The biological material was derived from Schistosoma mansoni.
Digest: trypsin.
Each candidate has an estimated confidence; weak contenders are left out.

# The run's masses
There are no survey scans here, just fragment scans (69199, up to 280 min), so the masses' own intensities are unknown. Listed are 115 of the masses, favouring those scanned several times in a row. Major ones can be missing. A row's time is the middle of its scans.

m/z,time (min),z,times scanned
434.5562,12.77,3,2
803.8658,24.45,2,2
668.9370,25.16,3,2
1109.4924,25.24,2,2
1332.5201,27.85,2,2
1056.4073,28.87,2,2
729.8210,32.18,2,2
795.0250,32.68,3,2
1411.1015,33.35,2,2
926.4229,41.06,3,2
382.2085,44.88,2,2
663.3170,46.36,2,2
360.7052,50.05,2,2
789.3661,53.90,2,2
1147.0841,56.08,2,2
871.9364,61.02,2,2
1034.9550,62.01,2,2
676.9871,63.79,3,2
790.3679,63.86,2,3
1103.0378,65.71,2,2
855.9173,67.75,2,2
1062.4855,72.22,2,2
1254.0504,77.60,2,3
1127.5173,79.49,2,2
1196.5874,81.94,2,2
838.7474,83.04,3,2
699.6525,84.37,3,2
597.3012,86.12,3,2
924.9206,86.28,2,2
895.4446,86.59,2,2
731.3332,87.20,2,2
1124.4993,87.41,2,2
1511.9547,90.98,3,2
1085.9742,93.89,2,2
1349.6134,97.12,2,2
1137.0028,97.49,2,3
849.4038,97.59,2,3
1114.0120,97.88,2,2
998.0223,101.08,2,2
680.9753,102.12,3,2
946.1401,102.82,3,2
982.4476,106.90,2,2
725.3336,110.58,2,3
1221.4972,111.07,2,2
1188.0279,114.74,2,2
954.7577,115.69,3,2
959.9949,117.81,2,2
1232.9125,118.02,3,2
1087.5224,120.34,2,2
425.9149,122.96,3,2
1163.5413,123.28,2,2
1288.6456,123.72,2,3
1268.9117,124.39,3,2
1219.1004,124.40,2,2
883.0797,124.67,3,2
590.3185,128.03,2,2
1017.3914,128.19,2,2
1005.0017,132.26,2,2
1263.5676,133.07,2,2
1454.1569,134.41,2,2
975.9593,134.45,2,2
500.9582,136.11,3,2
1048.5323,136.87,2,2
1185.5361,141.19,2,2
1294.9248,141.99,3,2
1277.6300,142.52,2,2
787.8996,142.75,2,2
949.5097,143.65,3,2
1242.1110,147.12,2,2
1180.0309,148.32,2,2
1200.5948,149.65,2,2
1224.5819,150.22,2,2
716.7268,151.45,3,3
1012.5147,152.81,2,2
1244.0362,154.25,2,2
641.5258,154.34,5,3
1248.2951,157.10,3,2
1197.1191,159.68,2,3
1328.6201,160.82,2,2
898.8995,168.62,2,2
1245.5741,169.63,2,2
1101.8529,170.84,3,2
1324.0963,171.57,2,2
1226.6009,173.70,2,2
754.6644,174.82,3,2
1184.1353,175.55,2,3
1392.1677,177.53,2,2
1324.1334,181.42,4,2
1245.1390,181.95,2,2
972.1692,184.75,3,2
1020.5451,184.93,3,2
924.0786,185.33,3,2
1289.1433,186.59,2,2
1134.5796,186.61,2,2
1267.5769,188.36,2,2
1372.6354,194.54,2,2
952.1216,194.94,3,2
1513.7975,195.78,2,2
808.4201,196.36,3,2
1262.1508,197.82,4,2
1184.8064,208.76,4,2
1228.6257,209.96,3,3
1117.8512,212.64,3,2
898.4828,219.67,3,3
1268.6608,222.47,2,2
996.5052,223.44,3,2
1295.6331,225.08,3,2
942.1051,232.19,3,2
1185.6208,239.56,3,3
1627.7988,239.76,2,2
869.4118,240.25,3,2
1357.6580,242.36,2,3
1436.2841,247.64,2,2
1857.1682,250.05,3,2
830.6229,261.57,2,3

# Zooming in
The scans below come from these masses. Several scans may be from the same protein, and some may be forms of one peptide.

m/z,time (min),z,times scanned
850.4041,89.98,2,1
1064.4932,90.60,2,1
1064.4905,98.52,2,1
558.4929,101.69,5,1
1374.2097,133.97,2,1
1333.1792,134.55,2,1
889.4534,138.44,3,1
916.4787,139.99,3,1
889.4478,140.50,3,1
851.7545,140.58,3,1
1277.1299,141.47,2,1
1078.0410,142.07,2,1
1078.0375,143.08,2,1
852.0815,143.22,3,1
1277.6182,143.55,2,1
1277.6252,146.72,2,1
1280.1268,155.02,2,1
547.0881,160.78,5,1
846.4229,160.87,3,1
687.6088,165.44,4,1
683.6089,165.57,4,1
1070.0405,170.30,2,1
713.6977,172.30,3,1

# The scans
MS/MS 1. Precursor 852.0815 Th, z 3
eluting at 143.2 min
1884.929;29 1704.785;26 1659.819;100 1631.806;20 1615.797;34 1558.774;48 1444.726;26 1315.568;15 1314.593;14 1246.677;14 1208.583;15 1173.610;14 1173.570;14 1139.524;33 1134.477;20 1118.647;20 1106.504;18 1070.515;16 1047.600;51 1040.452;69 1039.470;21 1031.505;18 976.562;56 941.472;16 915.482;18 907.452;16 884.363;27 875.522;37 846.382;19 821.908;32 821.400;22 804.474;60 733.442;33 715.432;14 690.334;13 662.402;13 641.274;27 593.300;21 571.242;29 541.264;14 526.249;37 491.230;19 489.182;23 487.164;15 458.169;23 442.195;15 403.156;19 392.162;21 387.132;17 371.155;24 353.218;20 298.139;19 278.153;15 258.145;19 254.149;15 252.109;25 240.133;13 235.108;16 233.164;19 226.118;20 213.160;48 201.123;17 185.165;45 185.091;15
Ion assignments: 1040.452 y9; 213.160 b2; 185.165 a2; 526.249 y4; 1139.524 y10; 884.363 y7; 641.274 y5; 258.145 y2-H2O
Leading candidate: VIISAPSADAPM[+15.9949]FVVGVNEN[+0.9840]SYEK 0.65; else VIISAP[+15.9949]SADAPMFVVGVNEN[+0.9840]SYEK 0.10; else VIISAPSADAP[+15.9949]MFVVGVNEN[+0.9840]SYEK 0.10

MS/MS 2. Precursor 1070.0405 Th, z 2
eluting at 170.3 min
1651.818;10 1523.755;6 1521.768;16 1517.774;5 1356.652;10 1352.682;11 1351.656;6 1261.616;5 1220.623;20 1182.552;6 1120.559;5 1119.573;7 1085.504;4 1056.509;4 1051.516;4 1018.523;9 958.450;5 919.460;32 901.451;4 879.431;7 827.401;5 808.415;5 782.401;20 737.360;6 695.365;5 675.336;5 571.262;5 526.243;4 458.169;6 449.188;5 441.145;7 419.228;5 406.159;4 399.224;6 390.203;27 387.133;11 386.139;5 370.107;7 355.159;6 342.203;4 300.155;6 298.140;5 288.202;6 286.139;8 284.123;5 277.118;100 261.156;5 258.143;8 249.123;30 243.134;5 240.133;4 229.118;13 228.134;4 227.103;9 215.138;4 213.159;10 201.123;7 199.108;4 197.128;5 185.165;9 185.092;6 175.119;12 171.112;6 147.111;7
Ion assignments: 277.118 b2; 919.460 b8; 249.123 a2; 390.203 b3; 782.401 y7; 1220.623 b11; 1521.768 y14; 229.118 internal VE; 213.159 internal IV; 185.165 internal IV-CO; 1018.523 y9; 286.139 internal VEG; 258.143 y2-NH3; 201.123 internal TV; 147.111 y1; 1119.573 y10; 1351.656 y12; 300.155 internal EGL; 399.224 internal IVEG; 171.112 internal GL; 243.134 internal EI; 695.365 y6; 675.336 b6; 342.203 internal EIV; 215.138 internal EI-CO; 901.451 b8-H2O
Leading candidate: FEIVEGLMTTVHSFTATQK 0.99

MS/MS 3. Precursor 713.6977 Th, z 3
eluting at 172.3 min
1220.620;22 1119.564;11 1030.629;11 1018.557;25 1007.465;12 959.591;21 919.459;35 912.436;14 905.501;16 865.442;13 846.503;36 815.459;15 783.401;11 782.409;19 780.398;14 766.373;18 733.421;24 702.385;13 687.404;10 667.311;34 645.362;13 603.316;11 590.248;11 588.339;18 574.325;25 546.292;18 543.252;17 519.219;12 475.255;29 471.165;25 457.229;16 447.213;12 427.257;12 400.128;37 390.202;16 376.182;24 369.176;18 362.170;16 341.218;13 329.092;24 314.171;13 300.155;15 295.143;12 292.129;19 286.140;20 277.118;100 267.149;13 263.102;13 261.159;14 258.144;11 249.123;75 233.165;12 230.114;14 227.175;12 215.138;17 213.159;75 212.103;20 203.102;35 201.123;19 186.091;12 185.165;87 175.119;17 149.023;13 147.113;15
Same neutral mass as scan 2, in a different charge state, but 2 min later. Shared peaks include that scan's b2, b3, b8, b11, y1 and y7.
Ion assignments: 277.118 b2; 249.123 a2; 919.459 b8; 1220.620 b11; 286.140 internal VEG; 782.409 y7; 390.202 b3; 147.113 y1; 300.155 internal EGL; 258.144 y2-NH3
Leading candidate: FEIVEGLMTTVHSFTATQK 0.90

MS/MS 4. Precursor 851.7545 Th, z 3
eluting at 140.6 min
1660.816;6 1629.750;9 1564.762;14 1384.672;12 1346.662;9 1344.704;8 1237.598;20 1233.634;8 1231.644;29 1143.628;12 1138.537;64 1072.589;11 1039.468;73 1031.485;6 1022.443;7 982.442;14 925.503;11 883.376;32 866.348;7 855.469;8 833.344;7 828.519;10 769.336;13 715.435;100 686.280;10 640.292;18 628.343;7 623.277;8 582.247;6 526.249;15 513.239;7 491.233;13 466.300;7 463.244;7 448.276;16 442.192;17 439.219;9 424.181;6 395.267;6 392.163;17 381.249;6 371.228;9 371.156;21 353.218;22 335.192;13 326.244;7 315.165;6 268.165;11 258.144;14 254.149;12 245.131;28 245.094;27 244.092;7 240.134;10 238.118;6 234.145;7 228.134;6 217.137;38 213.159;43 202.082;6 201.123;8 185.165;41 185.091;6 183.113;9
Ion assignments: 1039.468 y9; 1138.537 y10; 213.159 b2; 185.165 a2; 883.376 y7; 245.094 internal PM[+15.9949]; 371.156 internal PSAD; 1237.598 y11; 640.292 y5; 392.163 internal PM[+15.9949]F; 442.192 y7(2+); 526.249 y4; 982.442 y8; 1564.762 y14-CH4SO; 258.144 y2-H2O; 769.336 y6; 491.233 internal PM[+15.9949]FV; 1384.672 y12; 925.503 b10; 183.113 internal IS-H2O; 439.219 y3; 201.123 internal IS; 326.244 b3; 466.300 b5-H2O; 1022.443 y9-NH3; 244.092 internal NE; 866.348 y7-NH3; 202.082 internal NS; 395.267 b4-H2O; 185.091 internal PS
Leading candidate: VIISAPSADAPM[+15.9949]FVVGVNENSYEK 0.99

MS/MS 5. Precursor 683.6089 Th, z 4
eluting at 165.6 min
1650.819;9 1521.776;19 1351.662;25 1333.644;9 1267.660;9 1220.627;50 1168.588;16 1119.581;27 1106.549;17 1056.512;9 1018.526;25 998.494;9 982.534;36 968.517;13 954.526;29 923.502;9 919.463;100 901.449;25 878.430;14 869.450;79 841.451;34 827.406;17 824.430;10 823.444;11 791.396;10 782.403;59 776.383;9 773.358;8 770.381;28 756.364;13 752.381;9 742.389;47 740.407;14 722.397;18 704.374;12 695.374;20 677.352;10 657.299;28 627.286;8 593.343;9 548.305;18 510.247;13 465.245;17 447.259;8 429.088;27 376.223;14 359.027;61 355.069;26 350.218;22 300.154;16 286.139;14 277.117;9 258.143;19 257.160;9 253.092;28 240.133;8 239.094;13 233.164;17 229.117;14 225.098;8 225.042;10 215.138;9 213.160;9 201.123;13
Compared with scan 3, the neutral mass is about 592.34 Da heavier. Recurring here: scan 3's y7. Moved by the same mass: scan 3's b2 to 869.450 (b7 here), b3 to 982.534 (b8 here).
Ion assignments: 919.463 y8; 869.450 b7; 782.403 y7; 1220.627 y11; 982.534 b8; 841.451 a7; 253.092 internal HD; 1119.581 y10; 1351.662 y12; 1018.526 y9; 901.449 y8-H2O; 350.218 b3; 695.374 y6; 1521.776 y14; 258.143 y2-NH3; 722.397 b6-H2O; 548.305 y5; 465.245 b4; 300.154 internal EGL; 376.223 y3; 286.139 internal VEG; 740.407 b6; 229.117 internal VE; 201.123 internal TV; 677.352 y6-H2O; 1650.819 y15; 1333.644 y12-H2O; 593.343 b5; 1267.660 b11; 213.160 b2; 277.117 internal FE; 257.160 y2-H2O; 752.381 y14-H2O(2+); 225.098 internal HS; 447.259 y4
Leading candidate: VIHDKFEIVEGLMTTVHSFTATQK 0.99

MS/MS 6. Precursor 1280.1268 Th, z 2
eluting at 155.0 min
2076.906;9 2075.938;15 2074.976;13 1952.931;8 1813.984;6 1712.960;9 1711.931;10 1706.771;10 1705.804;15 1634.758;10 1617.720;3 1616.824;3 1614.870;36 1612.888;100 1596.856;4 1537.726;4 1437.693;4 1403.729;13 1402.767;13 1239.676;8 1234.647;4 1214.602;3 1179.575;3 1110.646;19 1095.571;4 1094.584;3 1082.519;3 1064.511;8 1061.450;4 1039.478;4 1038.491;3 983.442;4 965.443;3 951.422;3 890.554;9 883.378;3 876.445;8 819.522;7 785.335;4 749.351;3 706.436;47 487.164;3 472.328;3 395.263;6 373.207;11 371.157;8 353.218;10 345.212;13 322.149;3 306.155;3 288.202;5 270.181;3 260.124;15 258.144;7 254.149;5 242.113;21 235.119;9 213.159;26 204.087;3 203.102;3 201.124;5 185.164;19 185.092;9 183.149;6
Ion assignments: 213.159 b2; 185.164 a2; 2075.938 y19; 1705.804 y15; 1634.758 y14; 258.144 y2-H2O; 395.263 b4-H2O; 1537.726 y13; 1061.450 y9; 1038.491 y19(2+); 1617.720 y14-NH3
Leading candidate: VIISAPSADAPMFVVGVNENSYEK, carrying a sodium ion in place of a proton (+21.982 Da) at an undetermined site 0.40

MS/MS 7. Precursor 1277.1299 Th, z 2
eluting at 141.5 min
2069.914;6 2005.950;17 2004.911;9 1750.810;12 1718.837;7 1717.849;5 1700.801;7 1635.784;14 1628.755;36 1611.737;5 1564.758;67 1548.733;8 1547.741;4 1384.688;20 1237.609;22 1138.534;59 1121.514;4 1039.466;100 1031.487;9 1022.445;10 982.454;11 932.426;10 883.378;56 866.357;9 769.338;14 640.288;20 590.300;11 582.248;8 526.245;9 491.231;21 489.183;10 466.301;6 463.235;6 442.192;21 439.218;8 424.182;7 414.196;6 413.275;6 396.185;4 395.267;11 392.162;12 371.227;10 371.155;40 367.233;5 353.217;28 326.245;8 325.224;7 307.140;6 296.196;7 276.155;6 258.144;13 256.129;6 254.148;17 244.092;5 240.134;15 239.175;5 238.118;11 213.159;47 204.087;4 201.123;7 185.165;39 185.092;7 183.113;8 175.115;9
The same neutral mass as scan 4, at another charge. Shared peaks include scan 4's y5, y6, y7, y8, y9, y10, y11 and y12.
Ion assignments: 1039.466 y9; 1564.758 y14-CH4SO; 1138.534 y10; 883.378 y7; 213.159 b2; 371.155 internal PSAD; 185.165 a2; 1628.755 y14; 1237.609 y11; 491.231 internal PM[+15.9949]FV; 442.192 internal PSADA; 640.288 y5; 1384.688 y12; 2005.950 y19-CH4SO; 769.338 y6; 258.144 y2-H2O; 392.162 internal PM[+15.9949]F; 982.454 y8; 238.118 internal SAP-H2O; 395.267 b4-H2O; 590.300 internal PM[+15.9949]FVV; 1022.445 y9-NH3; 526.245 y4; 866.357 y7-NH3; 439.218 y3; 183.113 internal IS-H2O; 326.245 b3; 185.092 internal PS; 201.123 internal IS; 413.275 b4; 276.155 y2; 466.301 b5-H2O; 256.129 internal SAP; 2069.914 y19; 244.092 internal NE; 1611.737 y14-NH3; 1121.514 y10-NH3
Leading candidate: VIISAPSADAPM[+15.9949]FVVGVNENSYEK 0.99

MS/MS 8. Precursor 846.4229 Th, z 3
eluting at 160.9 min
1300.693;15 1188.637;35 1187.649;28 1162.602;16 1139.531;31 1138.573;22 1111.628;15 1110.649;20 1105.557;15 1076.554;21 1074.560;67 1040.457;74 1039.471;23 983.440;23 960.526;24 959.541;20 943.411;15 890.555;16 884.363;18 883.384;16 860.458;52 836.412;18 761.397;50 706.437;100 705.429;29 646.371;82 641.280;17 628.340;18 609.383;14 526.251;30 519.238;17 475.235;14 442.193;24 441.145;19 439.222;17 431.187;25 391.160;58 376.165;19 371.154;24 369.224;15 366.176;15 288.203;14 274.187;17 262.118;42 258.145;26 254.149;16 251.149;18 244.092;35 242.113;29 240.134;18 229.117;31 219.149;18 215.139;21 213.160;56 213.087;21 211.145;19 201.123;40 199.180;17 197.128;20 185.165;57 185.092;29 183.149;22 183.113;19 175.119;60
Relative to scan 4, the neutral mass is about 15.99 Da lighter. Recurring here: scan 4's b2, y3, y4, y7, y7(2+) and y9.
Ion assignments: 185.165 a2; 213.160 b2; 526.251 y4; 258.145 y2-H2O; 442.193 y7(2+); 1039.471 y9; 376.165 y6-H2O(2+); 439.222 y3; 883.384 y7
Leading candidate: VIISAPSADAPMFVVGVNENSYEK 0.60

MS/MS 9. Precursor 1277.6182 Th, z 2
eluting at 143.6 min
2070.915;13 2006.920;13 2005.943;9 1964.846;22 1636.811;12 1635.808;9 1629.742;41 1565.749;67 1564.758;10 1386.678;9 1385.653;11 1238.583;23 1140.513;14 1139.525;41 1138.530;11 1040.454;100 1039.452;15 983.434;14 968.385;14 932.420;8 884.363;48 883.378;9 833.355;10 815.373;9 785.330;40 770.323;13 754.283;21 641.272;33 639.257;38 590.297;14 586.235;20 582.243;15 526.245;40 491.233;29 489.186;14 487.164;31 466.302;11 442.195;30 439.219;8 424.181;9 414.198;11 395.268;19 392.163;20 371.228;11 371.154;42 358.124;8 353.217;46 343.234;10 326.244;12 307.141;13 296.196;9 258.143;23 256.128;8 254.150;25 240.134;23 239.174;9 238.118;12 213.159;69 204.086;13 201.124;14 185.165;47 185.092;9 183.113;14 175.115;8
Against scan 7, this peptide measures about 0.98 Da heavier. Shared peaks include scan 7's b2, b3, y3 and y4. Shifted by that mass: that scan's y5 to 641.272, y6 to 770.323, y7 to 884.363, y8 to 983.434, y9 to 1040.454.
Ion assignments: 1040.454 y9; 213.159 b2; 1565.749 y14-CH4SO; 884.363 y7; 185.165 a2; 371.154 internal PSAD; 1629.742 y14; 1139.525 y10; 526.245 y4; 641.272 y5; 442.195 internal PSADA; 491.233 internal PM[+15.9949]FV; 258.143 y2-H2O; 1238.583 y11; 392.163 internal PM[+15.9949]F; 395.268 b4-H2O; 201.124 internal IS; 983.434 y8; 183.113 internal IS-H2O; 590.297 internal PM[+15.9949]FVV; 2006.920 y19-CH4SO; 2070.915 y19; 770.323 y6; 238.118 internal SAP-H2O; 326.244 b3; 466.302 b5-H2O; 1385.653 y12; 815.373 y14(2+); 185.092 internal PS; 439.219 y3; 256.128 internal SAP
Leading candidate: VIISAPSADAPM[+15.9949]FVVGVNEN[+0.9840]SYEK 0.80; else VIISAPSADAP[+15.9949]MFVVGVNEN[+0.9840]SYEK 0.20

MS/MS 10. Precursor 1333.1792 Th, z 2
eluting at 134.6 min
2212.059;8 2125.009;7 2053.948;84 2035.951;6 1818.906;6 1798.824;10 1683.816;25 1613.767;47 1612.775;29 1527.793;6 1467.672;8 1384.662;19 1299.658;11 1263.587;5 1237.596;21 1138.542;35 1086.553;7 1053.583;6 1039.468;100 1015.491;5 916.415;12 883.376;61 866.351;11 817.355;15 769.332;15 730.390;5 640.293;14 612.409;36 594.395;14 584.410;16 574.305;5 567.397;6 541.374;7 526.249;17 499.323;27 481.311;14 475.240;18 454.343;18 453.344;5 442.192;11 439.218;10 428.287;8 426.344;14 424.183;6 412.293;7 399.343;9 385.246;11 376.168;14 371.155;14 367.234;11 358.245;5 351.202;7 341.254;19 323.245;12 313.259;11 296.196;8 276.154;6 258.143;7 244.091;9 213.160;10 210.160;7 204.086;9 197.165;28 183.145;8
Against scan 7, the neutral mass is about 112.10 Da heavier. Shared peaks include scan 7's y4, y5, y6, y7, y9, y10, y11 and y12.
Ion assignments: 1039.468 y9; 2053.948 y19; 883.376 y7; 1613.767 y14 13C; 612.409 b6; 1138.542 y10; 1612.775 y14; 1683.816 y15; 1237.596 y11; 1384.662 y12; 341.254 b3; 454.343 b4; 475.240 internal PMFV; 526.249 y4; 584.410 a6; 769.332 y6; 376.168 internal PMF; 594.395 b6-H2O; 640.293 y5; 371.155 internal PSAD; 426.344 a4; 323.245 b3-H2O; 313.259 a3; 385.246 internal IISA; 442.192 internal PSADA; 866.351 y7-NH3; 213.160 internal VI; 1798.824 y16; 439.218 y3; 244.091 internal NE; 2212.059 y21; 541.374 b5; 2125.009 y20; 210.160 b2-H2O; 258.143 y2-H2O; 1053.583 b11; 276.154 y2; 2035.951 y19-H2O; 574.305 internal PMFVV
Leading candidate: KVIISAPSADAPMFVVGVNENSYEK 0.99

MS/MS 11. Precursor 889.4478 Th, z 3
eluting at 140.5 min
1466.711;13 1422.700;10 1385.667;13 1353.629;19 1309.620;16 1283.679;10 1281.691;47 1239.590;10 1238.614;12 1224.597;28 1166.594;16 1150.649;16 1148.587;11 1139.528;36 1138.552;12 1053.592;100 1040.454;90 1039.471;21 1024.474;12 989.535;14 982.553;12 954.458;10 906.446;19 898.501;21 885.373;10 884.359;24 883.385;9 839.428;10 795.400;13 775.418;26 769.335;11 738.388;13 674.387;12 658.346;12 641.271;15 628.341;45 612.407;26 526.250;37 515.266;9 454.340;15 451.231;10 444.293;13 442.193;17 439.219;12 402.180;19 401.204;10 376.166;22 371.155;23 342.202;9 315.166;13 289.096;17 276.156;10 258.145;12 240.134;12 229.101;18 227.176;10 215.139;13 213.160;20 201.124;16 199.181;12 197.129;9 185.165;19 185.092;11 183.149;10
Against scan 10, the neutral mass is about 0.98 Da heavier. Shared peaks include that scan's b4, b6, b11, y2, y3, y4 and y6. Moved by the same mass: scan 10's y7 to 884.359, y9 to 1040.454, y10 to 1139.528, y12 to 1385.667.
Ion assignments: 1053.592 b11; 1040.454 y9; 1281.691 b13; 526.250 y4; 1139.528 y10; 612.407 b6; 884.359 y7; 371.155 internal PSAD; 376.166 y6-H2O(2+); 213.160 internal VI; 185.165 internal VI-CO; 229.101 internal PM; 442.193 internal PSADA; 201.124 internal IS; 1150.649 b12; 454.340 b4; 1385.667 y12; 258.145 y2-H2O; 199.181 internal II-CO; 1238.614 y11; 439.219 y3; 982.553 b10; 185.092 internal PS; 769.335 y6; 276.156 y2; 227.176 internal II
Leading candidate: KVIISAPSADAPMFVVGVN[+0.9840]ENSYEK 0.55; else KVIISAPSADAPMFVVGVNEN[+0.9840]SYEK 0.40

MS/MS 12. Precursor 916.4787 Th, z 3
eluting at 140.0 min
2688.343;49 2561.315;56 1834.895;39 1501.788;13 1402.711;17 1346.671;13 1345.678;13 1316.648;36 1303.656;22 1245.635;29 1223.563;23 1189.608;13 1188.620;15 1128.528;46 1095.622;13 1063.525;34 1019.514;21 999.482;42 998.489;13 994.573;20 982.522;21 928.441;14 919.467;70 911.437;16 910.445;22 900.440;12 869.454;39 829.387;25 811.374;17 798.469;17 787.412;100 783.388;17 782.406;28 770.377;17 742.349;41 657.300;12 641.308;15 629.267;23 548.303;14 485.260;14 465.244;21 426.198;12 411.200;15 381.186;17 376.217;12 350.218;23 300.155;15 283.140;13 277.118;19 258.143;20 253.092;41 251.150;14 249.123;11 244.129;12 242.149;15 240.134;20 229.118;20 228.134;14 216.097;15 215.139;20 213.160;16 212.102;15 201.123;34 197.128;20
Against scan 5, this peptide measures about 16.01 Da heavier. The peaks in common include scan 5's b3, b4, b7, b8, y3, y5, y7 and y8.
Ion assignments: 919.467 y8; 869.454 b7; 782.406 y7; 350.218 b3; 1303.656 y12-CH4SO; 982.522 b8; 465.244 b4; 258.143 y2-NH3; 213.160 b2; 548.303 y5; 376.217 y3
Leading candidate: VIHDKFEIVEGLM[+15.9949]TTVHSFTATQK 0.90
Probably co-isolated: AYHEQLSVAEITNAC[+57.0215]FEPANQMVK, charge 3, m/z 917.44; its peaks: 629.267 b5; 742.349 b6; 787.412 y7; 829.387 b7; 999.482 b9; 1063.525 y9; 1128.528 b10

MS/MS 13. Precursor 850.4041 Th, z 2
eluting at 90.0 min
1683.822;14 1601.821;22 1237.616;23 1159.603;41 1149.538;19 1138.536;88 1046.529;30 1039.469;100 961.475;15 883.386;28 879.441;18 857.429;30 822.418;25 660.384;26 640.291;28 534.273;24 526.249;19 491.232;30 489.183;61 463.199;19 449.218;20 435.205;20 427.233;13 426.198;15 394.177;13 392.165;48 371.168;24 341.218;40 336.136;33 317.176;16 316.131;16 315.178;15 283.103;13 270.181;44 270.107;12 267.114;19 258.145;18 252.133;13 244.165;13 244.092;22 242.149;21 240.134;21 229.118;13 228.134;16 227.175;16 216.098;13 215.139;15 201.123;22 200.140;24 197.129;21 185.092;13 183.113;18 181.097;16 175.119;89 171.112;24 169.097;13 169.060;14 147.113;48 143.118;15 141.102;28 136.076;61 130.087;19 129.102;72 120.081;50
Relative to scan 4, the neutral mass is about 853.45 Da lighter. Recurring here: scan 4's y4, y5, y7, y9, y10 and y11.
Ion assignments: 1039.469 y9; 1138.536 y10; 129.102 y1-H2O; 136.076 Imm-Y; 120.081 Imm-F; 147.113 y1; 392.165 internal PM[+15.9949]F; 491.232 internal PM[+15.9949]FV; 640.291 y5; 141.102 a2; 883.386 y7; 1237.616 y11; 435.205 a4; 526.249 y4; 463.199 b4; 130.087 y1-NH3; 258.145 y2-H2O; 316.131 b3; 169.097 b2; 252.133 b3-CH4SO; 394.177 internal M[+15.9949]FV
Leading candidate: APM[+15.9949]FVVGVNENSYEK 0.75; else AP[+15.9949]MFVVGVNENSYEK 0.20

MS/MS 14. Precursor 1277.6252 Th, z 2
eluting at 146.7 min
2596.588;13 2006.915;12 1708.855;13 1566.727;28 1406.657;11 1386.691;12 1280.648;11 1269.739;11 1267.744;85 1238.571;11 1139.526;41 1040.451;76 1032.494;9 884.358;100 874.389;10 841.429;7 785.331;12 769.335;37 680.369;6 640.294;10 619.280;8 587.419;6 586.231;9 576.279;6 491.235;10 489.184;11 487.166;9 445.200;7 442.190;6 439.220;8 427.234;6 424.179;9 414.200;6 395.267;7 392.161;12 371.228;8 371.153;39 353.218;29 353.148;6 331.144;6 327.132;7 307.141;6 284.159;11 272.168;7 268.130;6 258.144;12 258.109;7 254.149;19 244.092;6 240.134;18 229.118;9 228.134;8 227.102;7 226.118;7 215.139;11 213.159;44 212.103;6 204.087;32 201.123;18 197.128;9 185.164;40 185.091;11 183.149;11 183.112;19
Compared with scan 7, this peptide measures about 0.99 Da heavier. The peaks in common include scan 7's b2, y3, y5 and y6. Shifted by that mass: that scan's y7 to 884.358, y9 to 1040.451, y10 to 1139.526.
Ion assignments: 884.358 y7; 1040.451 y9; 213.159 b2; 1139.526 y10; 185.164 a2; 371.153 internal PSAD; 769.335 y6; 392.161 internal PM[+15.9949]F; 258.144 y2-H2O; 1238.571 y11; 491.235 internal PM[+15.9949]FV; 640.294 y5; 439.220 y3; 258.109 internal ADA; 395.267 b4-H2O; 442.190 internal PSADA
Leading candidate: VIISAPSADAPM[+15.9949]FVVGVN[+0.9840]ENSYEK 0.75; else VIISAPSADAP[+15.9949]MFVVGVN[+0.9840]ENSYEK 0.10; else VIISAP[+15.9949]SADAPMFVVGVN[+0.9840]ENSYEK 0.10

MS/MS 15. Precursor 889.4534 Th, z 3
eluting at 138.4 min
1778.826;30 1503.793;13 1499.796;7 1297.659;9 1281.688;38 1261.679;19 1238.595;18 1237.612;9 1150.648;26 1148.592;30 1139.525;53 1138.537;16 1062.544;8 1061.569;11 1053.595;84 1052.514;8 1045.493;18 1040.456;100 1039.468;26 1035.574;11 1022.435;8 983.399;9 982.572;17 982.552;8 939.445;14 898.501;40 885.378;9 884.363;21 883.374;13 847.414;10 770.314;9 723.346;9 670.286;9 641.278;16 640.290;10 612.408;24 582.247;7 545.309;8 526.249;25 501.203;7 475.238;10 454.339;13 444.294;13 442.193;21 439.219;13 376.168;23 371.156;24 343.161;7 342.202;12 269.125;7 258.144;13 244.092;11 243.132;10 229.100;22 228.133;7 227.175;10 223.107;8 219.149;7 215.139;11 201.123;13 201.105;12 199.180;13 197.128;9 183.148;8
Compared with scan 10, the neutral mass is about 0.99 Da heavier. The peaks in common include that scan's b4, b6, b11, y3 and y4. Shifted by that mass: scan 10's y5 to 641.278, y6 to 770.314, y7 to 884.363, y9 to 1040.456, y10 to 1139.525.
Ion assignments: 1040.456 y9; 1053.595 b11; 1139.525 y10; 1281.688 b13; 1150.648 b12; 526.249 y4; 371.156 internal PSAD; 612.408 b6; 376.168 internal PMF; 229.100 internal PM; 884.363 y7; 442.193 internal PSADA; 1238.595 y11; 641.278 y5; 439.219 y3; 258.144 y2-H2O; 454.339 b4; 201.123 internal IS; 199.180 internal II-CO; 201.105 internal PM-CO; 244.092 internal NE; 227.175 internal II; 475.238 internal PMFV; 770.314 y6; 1062.544 b21-NH3(2+); 1022.435 y9-H2O; 982.552 b10; 343.161 internal VNE
Leading candidate: KVIISAPSADAPMFVVGVNEN[+0.9840]SYEK 0.95

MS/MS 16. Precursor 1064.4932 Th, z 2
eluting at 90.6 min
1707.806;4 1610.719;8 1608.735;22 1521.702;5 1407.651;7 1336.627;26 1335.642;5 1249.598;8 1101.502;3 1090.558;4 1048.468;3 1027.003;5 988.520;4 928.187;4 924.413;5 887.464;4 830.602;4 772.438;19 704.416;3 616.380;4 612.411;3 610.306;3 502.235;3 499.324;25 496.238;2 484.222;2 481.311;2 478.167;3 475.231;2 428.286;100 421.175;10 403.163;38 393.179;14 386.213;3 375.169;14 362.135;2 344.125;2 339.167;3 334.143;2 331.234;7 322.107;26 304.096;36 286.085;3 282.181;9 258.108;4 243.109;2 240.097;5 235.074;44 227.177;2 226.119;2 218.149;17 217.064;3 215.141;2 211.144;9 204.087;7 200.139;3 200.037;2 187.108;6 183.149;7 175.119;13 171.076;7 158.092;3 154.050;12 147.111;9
Ion assignments: 428.286 y4; 235.074 b2; 403.163 b4-H2O; 304.096 b3-H2O; 322.107 b3; 1336.627 y12; 499.324 y5; 1608.735 y15; 772.438 y7; 218.149 y2; 393.179 a4; 421.175 b4; 282.181 internal LAP; 147.111 y1; 211.144 internal PL; 1249.598 y11; 183.149 internal PL-CO; 171.076 b2-CH4SO; 331.234 y3; 1407.651 y13; 187.108 internal SV; 1521.702 y14; 887.464 y8; 988.520 y9; 1707.806 y16; 258.108 b3-CH4SO; 200.139 y2-H2O; 502.235 b5-H2O; 612.411 y6; 217.064 b2-H2O; 334.143 internal M[+15.9949]SV
Leading candidate: SM[+15.9949]SVVSNASC[+57.0215]TTN[+0.9840]C[+57.0215]LAPLAK 0.99

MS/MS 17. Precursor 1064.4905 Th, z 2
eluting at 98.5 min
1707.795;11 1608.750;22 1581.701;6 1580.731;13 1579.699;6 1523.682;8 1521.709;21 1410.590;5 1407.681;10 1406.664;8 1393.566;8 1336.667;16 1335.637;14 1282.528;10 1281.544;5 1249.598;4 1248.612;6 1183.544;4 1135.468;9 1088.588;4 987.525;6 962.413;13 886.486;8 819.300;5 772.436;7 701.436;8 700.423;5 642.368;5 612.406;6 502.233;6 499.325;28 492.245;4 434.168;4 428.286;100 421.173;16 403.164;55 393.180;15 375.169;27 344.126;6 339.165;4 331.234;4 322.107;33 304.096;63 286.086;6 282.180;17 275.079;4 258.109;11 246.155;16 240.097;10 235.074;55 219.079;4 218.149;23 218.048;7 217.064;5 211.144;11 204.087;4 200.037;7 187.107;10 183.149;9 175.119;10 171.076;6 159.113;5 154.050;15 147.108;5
Same precursor as scan 16, but 8 min later. A modification may sit on another residue here, which would move the fragments between the two sites. The peaks in common include that scan's y3, y4, y5, y6, y7, y14, y15 and y16.
Ion assignments: 428.286 y4; 304.096 b3-H2O; 235.074 b2; 403.164 b4-H2O; 322.107 b3; 499.325 y5; 218.149 y2; 1608.750 y15; 1521.709 y14; 282.180 internal LAP; 421.173 b4; 393.180 a4; 1335.637 y12; 258.109 b3-CH4SO; 211.144 internal PL; 1707.795 y16; 187.107 internal SV; 183.149 internal PL-CO; 1406.664 y13; 886.486 y8; 772.436 y7; 987.525 y9; 1248.612 y11; 502.233 b5-H2O; 171.076 b2-CH4SO; 612.406 y6; 217.064 b2-H2O; 159.113 internal SV-CO; 331.234 y3; 1088.588 y10; 275.079 internal NC[+57.0215]
Leading candidate: SM[+15.9949]SVVSN[+0.9840]ASC[+57.0215]TTNC[+57.0215]LAPLAK 0.98

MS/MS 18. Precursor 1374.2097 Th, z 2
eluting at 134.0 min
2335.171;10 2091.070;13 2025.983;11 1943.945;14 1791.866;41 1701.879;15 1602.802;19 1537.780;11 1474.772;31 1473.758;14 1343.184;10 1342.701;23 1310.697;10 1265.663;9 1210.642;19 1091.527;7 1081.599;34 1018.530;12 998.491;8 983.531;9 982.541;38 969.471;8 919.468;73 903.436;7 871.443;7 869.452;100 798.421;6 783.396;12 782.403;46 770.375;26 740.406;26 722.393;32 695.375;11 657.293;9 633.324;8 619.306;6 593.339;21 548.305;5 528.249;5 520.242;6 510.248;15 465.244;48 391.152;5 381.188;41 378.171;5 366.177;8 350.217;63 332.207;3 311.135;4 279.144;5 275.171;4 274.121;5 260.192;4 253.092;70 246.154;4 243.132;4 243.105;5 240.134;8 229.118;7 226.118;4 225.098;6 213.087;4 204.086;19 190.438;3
The same neutral mass as scan 12, at another charge, but 6 min earlier. The peaks in common include scan 12's b3, b4, b7, b8, y5, y7 and y8.
Ion assignments: 869.452 b7; 919.468 y8; 253.092 internal HD; 350.217 b3; 465.244 b4; 782.403 y7; 381.188 internal HDK; 982.541 b8; 1081.599 b9; 722.393 b6-H2O; 740.406 b6; 593.339 b5; 1602.802 y15-CH4SO; 1210.642 b10; 1701.879 y16-CH4SO; 1473.758 y14-CH4SO; 2091.070 y19-CH4SO; 1018.530 y9; 695.375 y6; 1537.780 y14; 366.177 internal IHD; 229.118 internal VE; 225.098 internal HS; 520.242 internal DKFE; 548.305 y5; 275.171 y2; 243.132 internal EI; 332.207 b3-H2O
Leading candidate: VIHDKFEIVEGLM[+15.9949]TTVHSFTATQK 0.99

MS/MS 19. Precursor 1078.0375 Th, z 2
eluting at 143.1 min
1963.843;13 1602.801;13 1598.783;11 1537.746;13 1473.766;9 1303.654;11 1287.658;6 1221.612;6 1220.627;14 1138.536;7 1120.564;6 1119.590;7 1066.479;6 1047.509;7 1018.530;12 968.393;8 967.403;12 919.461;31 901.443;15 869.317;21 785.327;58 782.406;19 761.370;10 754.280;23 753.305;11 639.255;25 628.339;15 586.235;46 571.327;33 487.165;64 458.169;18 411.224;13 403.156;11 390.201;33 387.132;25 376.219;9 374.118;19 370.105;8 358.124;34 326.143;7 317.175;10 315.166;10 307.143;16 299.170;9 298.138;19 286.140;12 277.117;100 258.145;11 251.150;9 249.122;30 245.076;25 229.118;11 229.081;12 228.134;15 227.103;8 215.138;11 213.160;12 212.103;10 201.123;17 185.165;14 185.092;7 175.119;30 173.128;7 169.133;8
Relative to scan 3, the neutral mass is about 15.99 Da heavier. Shared peaks include that scan's b2, b3 and y7.
Ion assignments: 277.117 b2; 390.201 b3; 919.461 y8; 249.122 a2; 782.406 y7; 901.443 y8-H2O; 1220.627 y11; 1602.801 y15-CH4SO; 1018.530 y9; 286.140 internal VEG; 1303.654 y12-CH4SO; 258.145 y2-NH3; 1473.766 y14-CH4SO; 376.219 y3; 1119.590 y10
Leading candidate: FEIVEGLM[+15.9949]TTVHSFTATQK 0.99

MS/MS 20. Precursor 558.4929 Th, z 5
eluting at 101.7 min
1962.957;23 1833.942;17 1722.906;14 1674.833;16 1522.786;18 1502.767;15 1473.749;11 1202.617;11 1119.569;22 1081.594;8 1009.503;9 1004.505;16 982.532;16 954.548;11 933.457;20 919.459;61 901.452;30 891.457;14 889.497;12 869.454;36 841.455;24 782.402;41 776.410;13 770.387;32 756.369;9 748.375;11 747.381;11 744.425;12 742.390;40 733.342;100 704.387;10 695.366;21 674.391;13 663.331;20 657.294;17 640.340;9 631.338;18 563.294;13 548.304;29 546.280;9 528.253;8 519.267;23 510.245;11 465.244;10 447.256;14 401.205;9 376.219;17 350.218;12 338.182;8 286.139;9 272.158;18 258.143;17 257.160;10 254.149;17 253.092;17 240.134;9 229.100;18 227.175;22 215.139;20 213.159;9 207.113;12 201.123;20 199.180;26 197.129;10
Ion assignments: no assignments
Leading candidate: unassigned

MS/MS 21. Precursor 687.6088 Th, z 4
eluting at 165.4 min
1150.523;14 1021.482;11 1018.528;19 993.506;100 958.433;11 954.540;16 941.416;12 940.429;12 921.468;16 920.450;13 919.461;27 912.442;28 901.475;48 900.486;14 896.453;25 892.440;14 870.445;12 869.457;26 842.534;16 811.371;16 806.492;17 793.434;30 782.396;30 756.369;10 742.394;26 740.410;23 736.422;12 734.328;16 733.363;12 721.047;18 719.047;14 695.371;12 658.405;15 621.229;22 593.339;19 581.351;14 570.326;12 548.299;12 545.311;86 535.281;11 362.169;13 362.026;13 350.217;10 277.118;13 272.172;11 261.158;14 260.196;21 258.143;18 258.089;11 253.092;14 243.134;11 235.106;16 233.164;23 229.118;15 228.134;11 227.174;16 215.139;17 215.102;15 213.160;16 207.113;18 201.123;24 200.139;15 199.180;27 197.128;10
Same neutral mass as scan 18, at another charge, but 31 min later. Recurring here: scan 18's b5, b6, b7, y5, y6, y7, y8 and y9.
Ion assignments: 782.396 y7; 919.461 y8; 869.457 b7; 740.410 b6; 1018.528 y9; 593.339 b5; 258.143 y2-NH3; 213.160 b2; 548.299 y5; 695.371 y6; 350.217 b3
Leading candidate: VIHDKFEIVEGLM[+15.9949]TTVHSFTATQK 0.90

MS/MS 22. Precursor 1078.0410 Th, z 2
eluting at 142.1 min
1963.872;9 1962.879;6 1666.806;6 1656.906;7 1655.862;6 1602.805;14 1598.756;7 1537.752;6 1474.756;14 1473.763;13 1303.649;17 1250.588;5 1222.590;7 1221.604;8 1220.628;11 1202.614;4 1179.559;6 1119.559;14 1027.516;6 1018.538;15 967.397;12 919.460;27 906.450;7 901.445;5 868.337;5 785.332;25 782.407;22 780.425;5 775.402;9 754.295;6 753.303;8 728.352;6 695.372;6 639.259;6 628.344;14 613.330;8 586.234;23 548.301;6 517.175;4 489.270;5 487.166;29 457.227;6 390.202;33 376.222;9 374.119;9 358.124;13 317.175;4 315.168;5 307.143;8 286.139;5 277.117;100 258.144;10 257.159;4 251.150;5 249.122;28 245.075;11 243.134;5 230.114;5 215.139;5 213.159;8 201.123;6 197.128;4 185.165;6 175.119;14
Same precursor as scan 19. Shared peaks include scan 19's b2, b3, y3, y7, y8, y9 and y11.
Ion assignments: 277.117 b2; 390.202 b3; 249.122 a2; 919.460 y8; 782.407 y7; 1018.538 y9; 1474.756 y14-CH4SO 13C; 1602.805 y15-CH4SO; 1119.559 y10; 1473.763 y14-CH4SO; 1220.628 y11; 258.144 y2-NH3; 376.222 y3; 213.159 internal IV; 1666.806 y15; 548.301 y5; 185.165 internal IV-CO; 695.372 y6; 201.123 internal TV; 1537.752 y14; 243.134 internal EI; 286.139 internal VEG; 230.114 internal TQ; 215.139 internal EI-CO; 901.445 y8-H2O; 489.270 b4; 1202.614 y11-H2O; 257.159 y2-H2O
Leading candidate: FEIVEGLM[+15.9949]TTVHSFTATQK 0.99

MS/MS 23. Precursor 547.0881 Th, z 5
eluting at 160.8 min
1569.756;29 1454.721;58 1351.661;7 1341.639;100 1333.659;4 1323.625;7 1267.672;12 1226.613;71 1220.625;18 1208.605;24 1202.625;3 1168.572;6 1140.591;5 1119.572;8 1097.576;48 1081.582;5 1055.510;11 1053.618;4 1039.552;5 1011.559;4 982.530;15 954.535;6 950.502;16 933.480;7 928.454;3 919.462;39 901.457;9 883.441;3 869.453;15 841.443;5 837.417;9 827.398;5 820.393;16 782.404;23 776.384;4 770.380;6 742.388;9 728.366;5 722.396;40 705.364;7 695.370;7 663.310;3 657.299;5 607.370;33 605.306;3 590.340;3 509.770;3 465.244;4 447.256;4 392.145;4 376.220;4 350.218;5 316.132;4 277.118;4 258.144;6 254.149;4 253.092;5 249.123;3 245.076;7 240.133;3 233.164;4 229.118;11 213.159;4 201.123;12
Same neutral mass as scan 5, in a different charge state, but 5 min earlier. The peaks in common include scan 5's y3, y4, y6, y7, y8, y10, y11 and y12.
Ion assignments: 722.396 b6-H2O; 919.462 y8; 782.404 y7; 1220.625 y11; 982.530 b8; 869.453 b7; 1267.672 b11; 901.457 y8-H2O; 1119.572 y10; 1351.661 y12; 695.370 y6; 258.144 y2-NH3; 954.535 a8; 350.218 b3; 376.220 y3; 213.159 b2; 447.256 y4; 1333.659 y12-H2O; 465.244 b4; 509.770 y9(2+); 1202.625 y11-H2O
Leading candidate: VIHDKFEIVEGLMTTVHSFTATQK 0.99

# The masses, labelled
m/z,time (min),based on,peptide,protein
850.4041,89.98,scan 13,APM[+15.9949]FVVGVNENSYEK (site uncertain),Glyceraldehyde-3-phosphate dehydrogenase (P20287)
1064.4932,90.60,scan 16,SM[+15.9949]SVVSNASC[+57.0215]TTN[+0.9840]C[+57.0215]LAPLAK,Glyceraldehyde-3-phosphate dehydrogenase (P20287)
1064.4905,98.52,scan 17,SM[+15.9949]SVVSN[+0.9840]ASC[+57.0215]TTNC[+57.0215]LAPLAK,Glyceraldehyde-3-phosphate dehydrogenase (P20287)
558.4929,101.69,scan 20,unknown,-
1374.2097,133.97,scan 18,VIHDKFEIVEGLM[+15.9949]TTVHSFTATQK,Glyceraldehyde-3-phosphate dehydrogenase (P20287)
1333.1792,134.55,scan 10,KVIISAPSADAPMFVVGVNENSYEK,Glyceraldehyde-3-phosphate dehydrogenase (P20287)
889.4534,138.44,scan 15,KVIISAPSADAPMFVVGVNEN[+0.9840]SYEK,Glyceraldehyde-3-phosphate dehydrogenase (P20287)
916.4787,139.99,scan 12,VIHDKFEIVEGLM[+15.9949]TTVHSFTATQK,Glyceraldehyde-3-phosphate dehydrogenase (P20287)
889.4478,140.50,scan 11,KVIISAPSADAPMFVVGVN[+0.9840]ENSYEK (site uncertain),Glyceraldehyde-3-phosphate dehydrogenase (P20287)
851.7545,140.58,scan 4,VIISAPSADAPM[+15.9949]FVVGVNENSYEK,Glyceraldehyde-3-phosphate dehydrogenase (P20287)
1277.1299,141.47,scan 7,VIISAPSADAPM[+15.9949]FVVGVNENSYEK,Glyceraldehyde-3-phosphate dehydrogenase (P20287)
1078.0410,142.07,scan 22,FEIVEGLM[+15.9949]TTVHSFTATQK,Glyceraldehyde-3-phosphate dehydrogenase (P20287)
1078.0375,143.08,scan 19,FEIVEGLM[+15.9949]TTVHSFTATQK,Glyceraldehyde-3-phosphate dehydrogenase (P20287)
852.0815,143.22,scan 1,VIISAPSADAPM[+15.9949]FVVGVNEN[+0.9840]SYEK (site uncertain),Glyceraldehyde-3-phosphate dehydrogenase (P20287)
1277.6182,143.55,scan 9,VIISAPSADAPM[+15.9949]FVVGVNEN[+0.9840]SYEK (site uncertain),Glyceraldehyde-3-phosphate dehydrogenase (P20287)
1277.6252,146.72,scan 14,VIISAPSADAPM[+15.9949]FVVGVN[+0.9840]ENSYEK (site uncertain),Glyceraldehyde-3-phosphate dehydrogenase (P20287)
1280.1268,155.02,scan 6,VIISAPSADAPMFVVGVNENSYEK with a sodium ion in place of a proton (+21.982 Da) (unlocalised) (only a guess),"Glyceraldehyde-3-phosphate dehydrogenase (P20287), if the peptide is right"
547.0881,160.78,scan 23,VIHDKFEIVEGLMTTVHSFTATQK,Glyceraldehyde-3-phosphate dehydrogenase (P20287)
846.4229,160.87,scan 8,VIISAPSADAPMFVVGVNENSYEK (uncertain),"Glyceraldehyde-3-phosphate dehydrogenase (P20287), if the peptide is right"
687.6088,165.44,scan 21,VIHDKFEIVEGLM[+15.9949]TTVHSFTATQK,Glyceraldehyde-3-phosphate dehydrogenase (P20287)
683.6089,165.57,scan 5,VIHDKFEIVEGLMTTVHSFTATQK,Glyceraldehyde-3-phosphate dehydrogenase (P20287)
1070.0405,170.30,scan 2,FEIVEGLMTTVHSFTATQK,Glyceraldehyde-3-phosphate dehydrogenase (P20287)
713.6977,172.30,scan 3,FEIVEGLMTTVHSFTATQK,Glyceraldehyde-3-phosphate dehydrogenase (P20287)

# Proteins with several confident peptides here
- Scans 1, 2, 3, 4, 5, 7, 9, 10, 11, 12, 13, 14, 15, 16, 17, 18, 19, 21, 22 and 23: 6 peptides of Glyceraldehyde-3-phosphate dehydrogenase (P20287). These scans cover residues 119-187 of its 338 residues. Scans 6 and 8 may belong here too.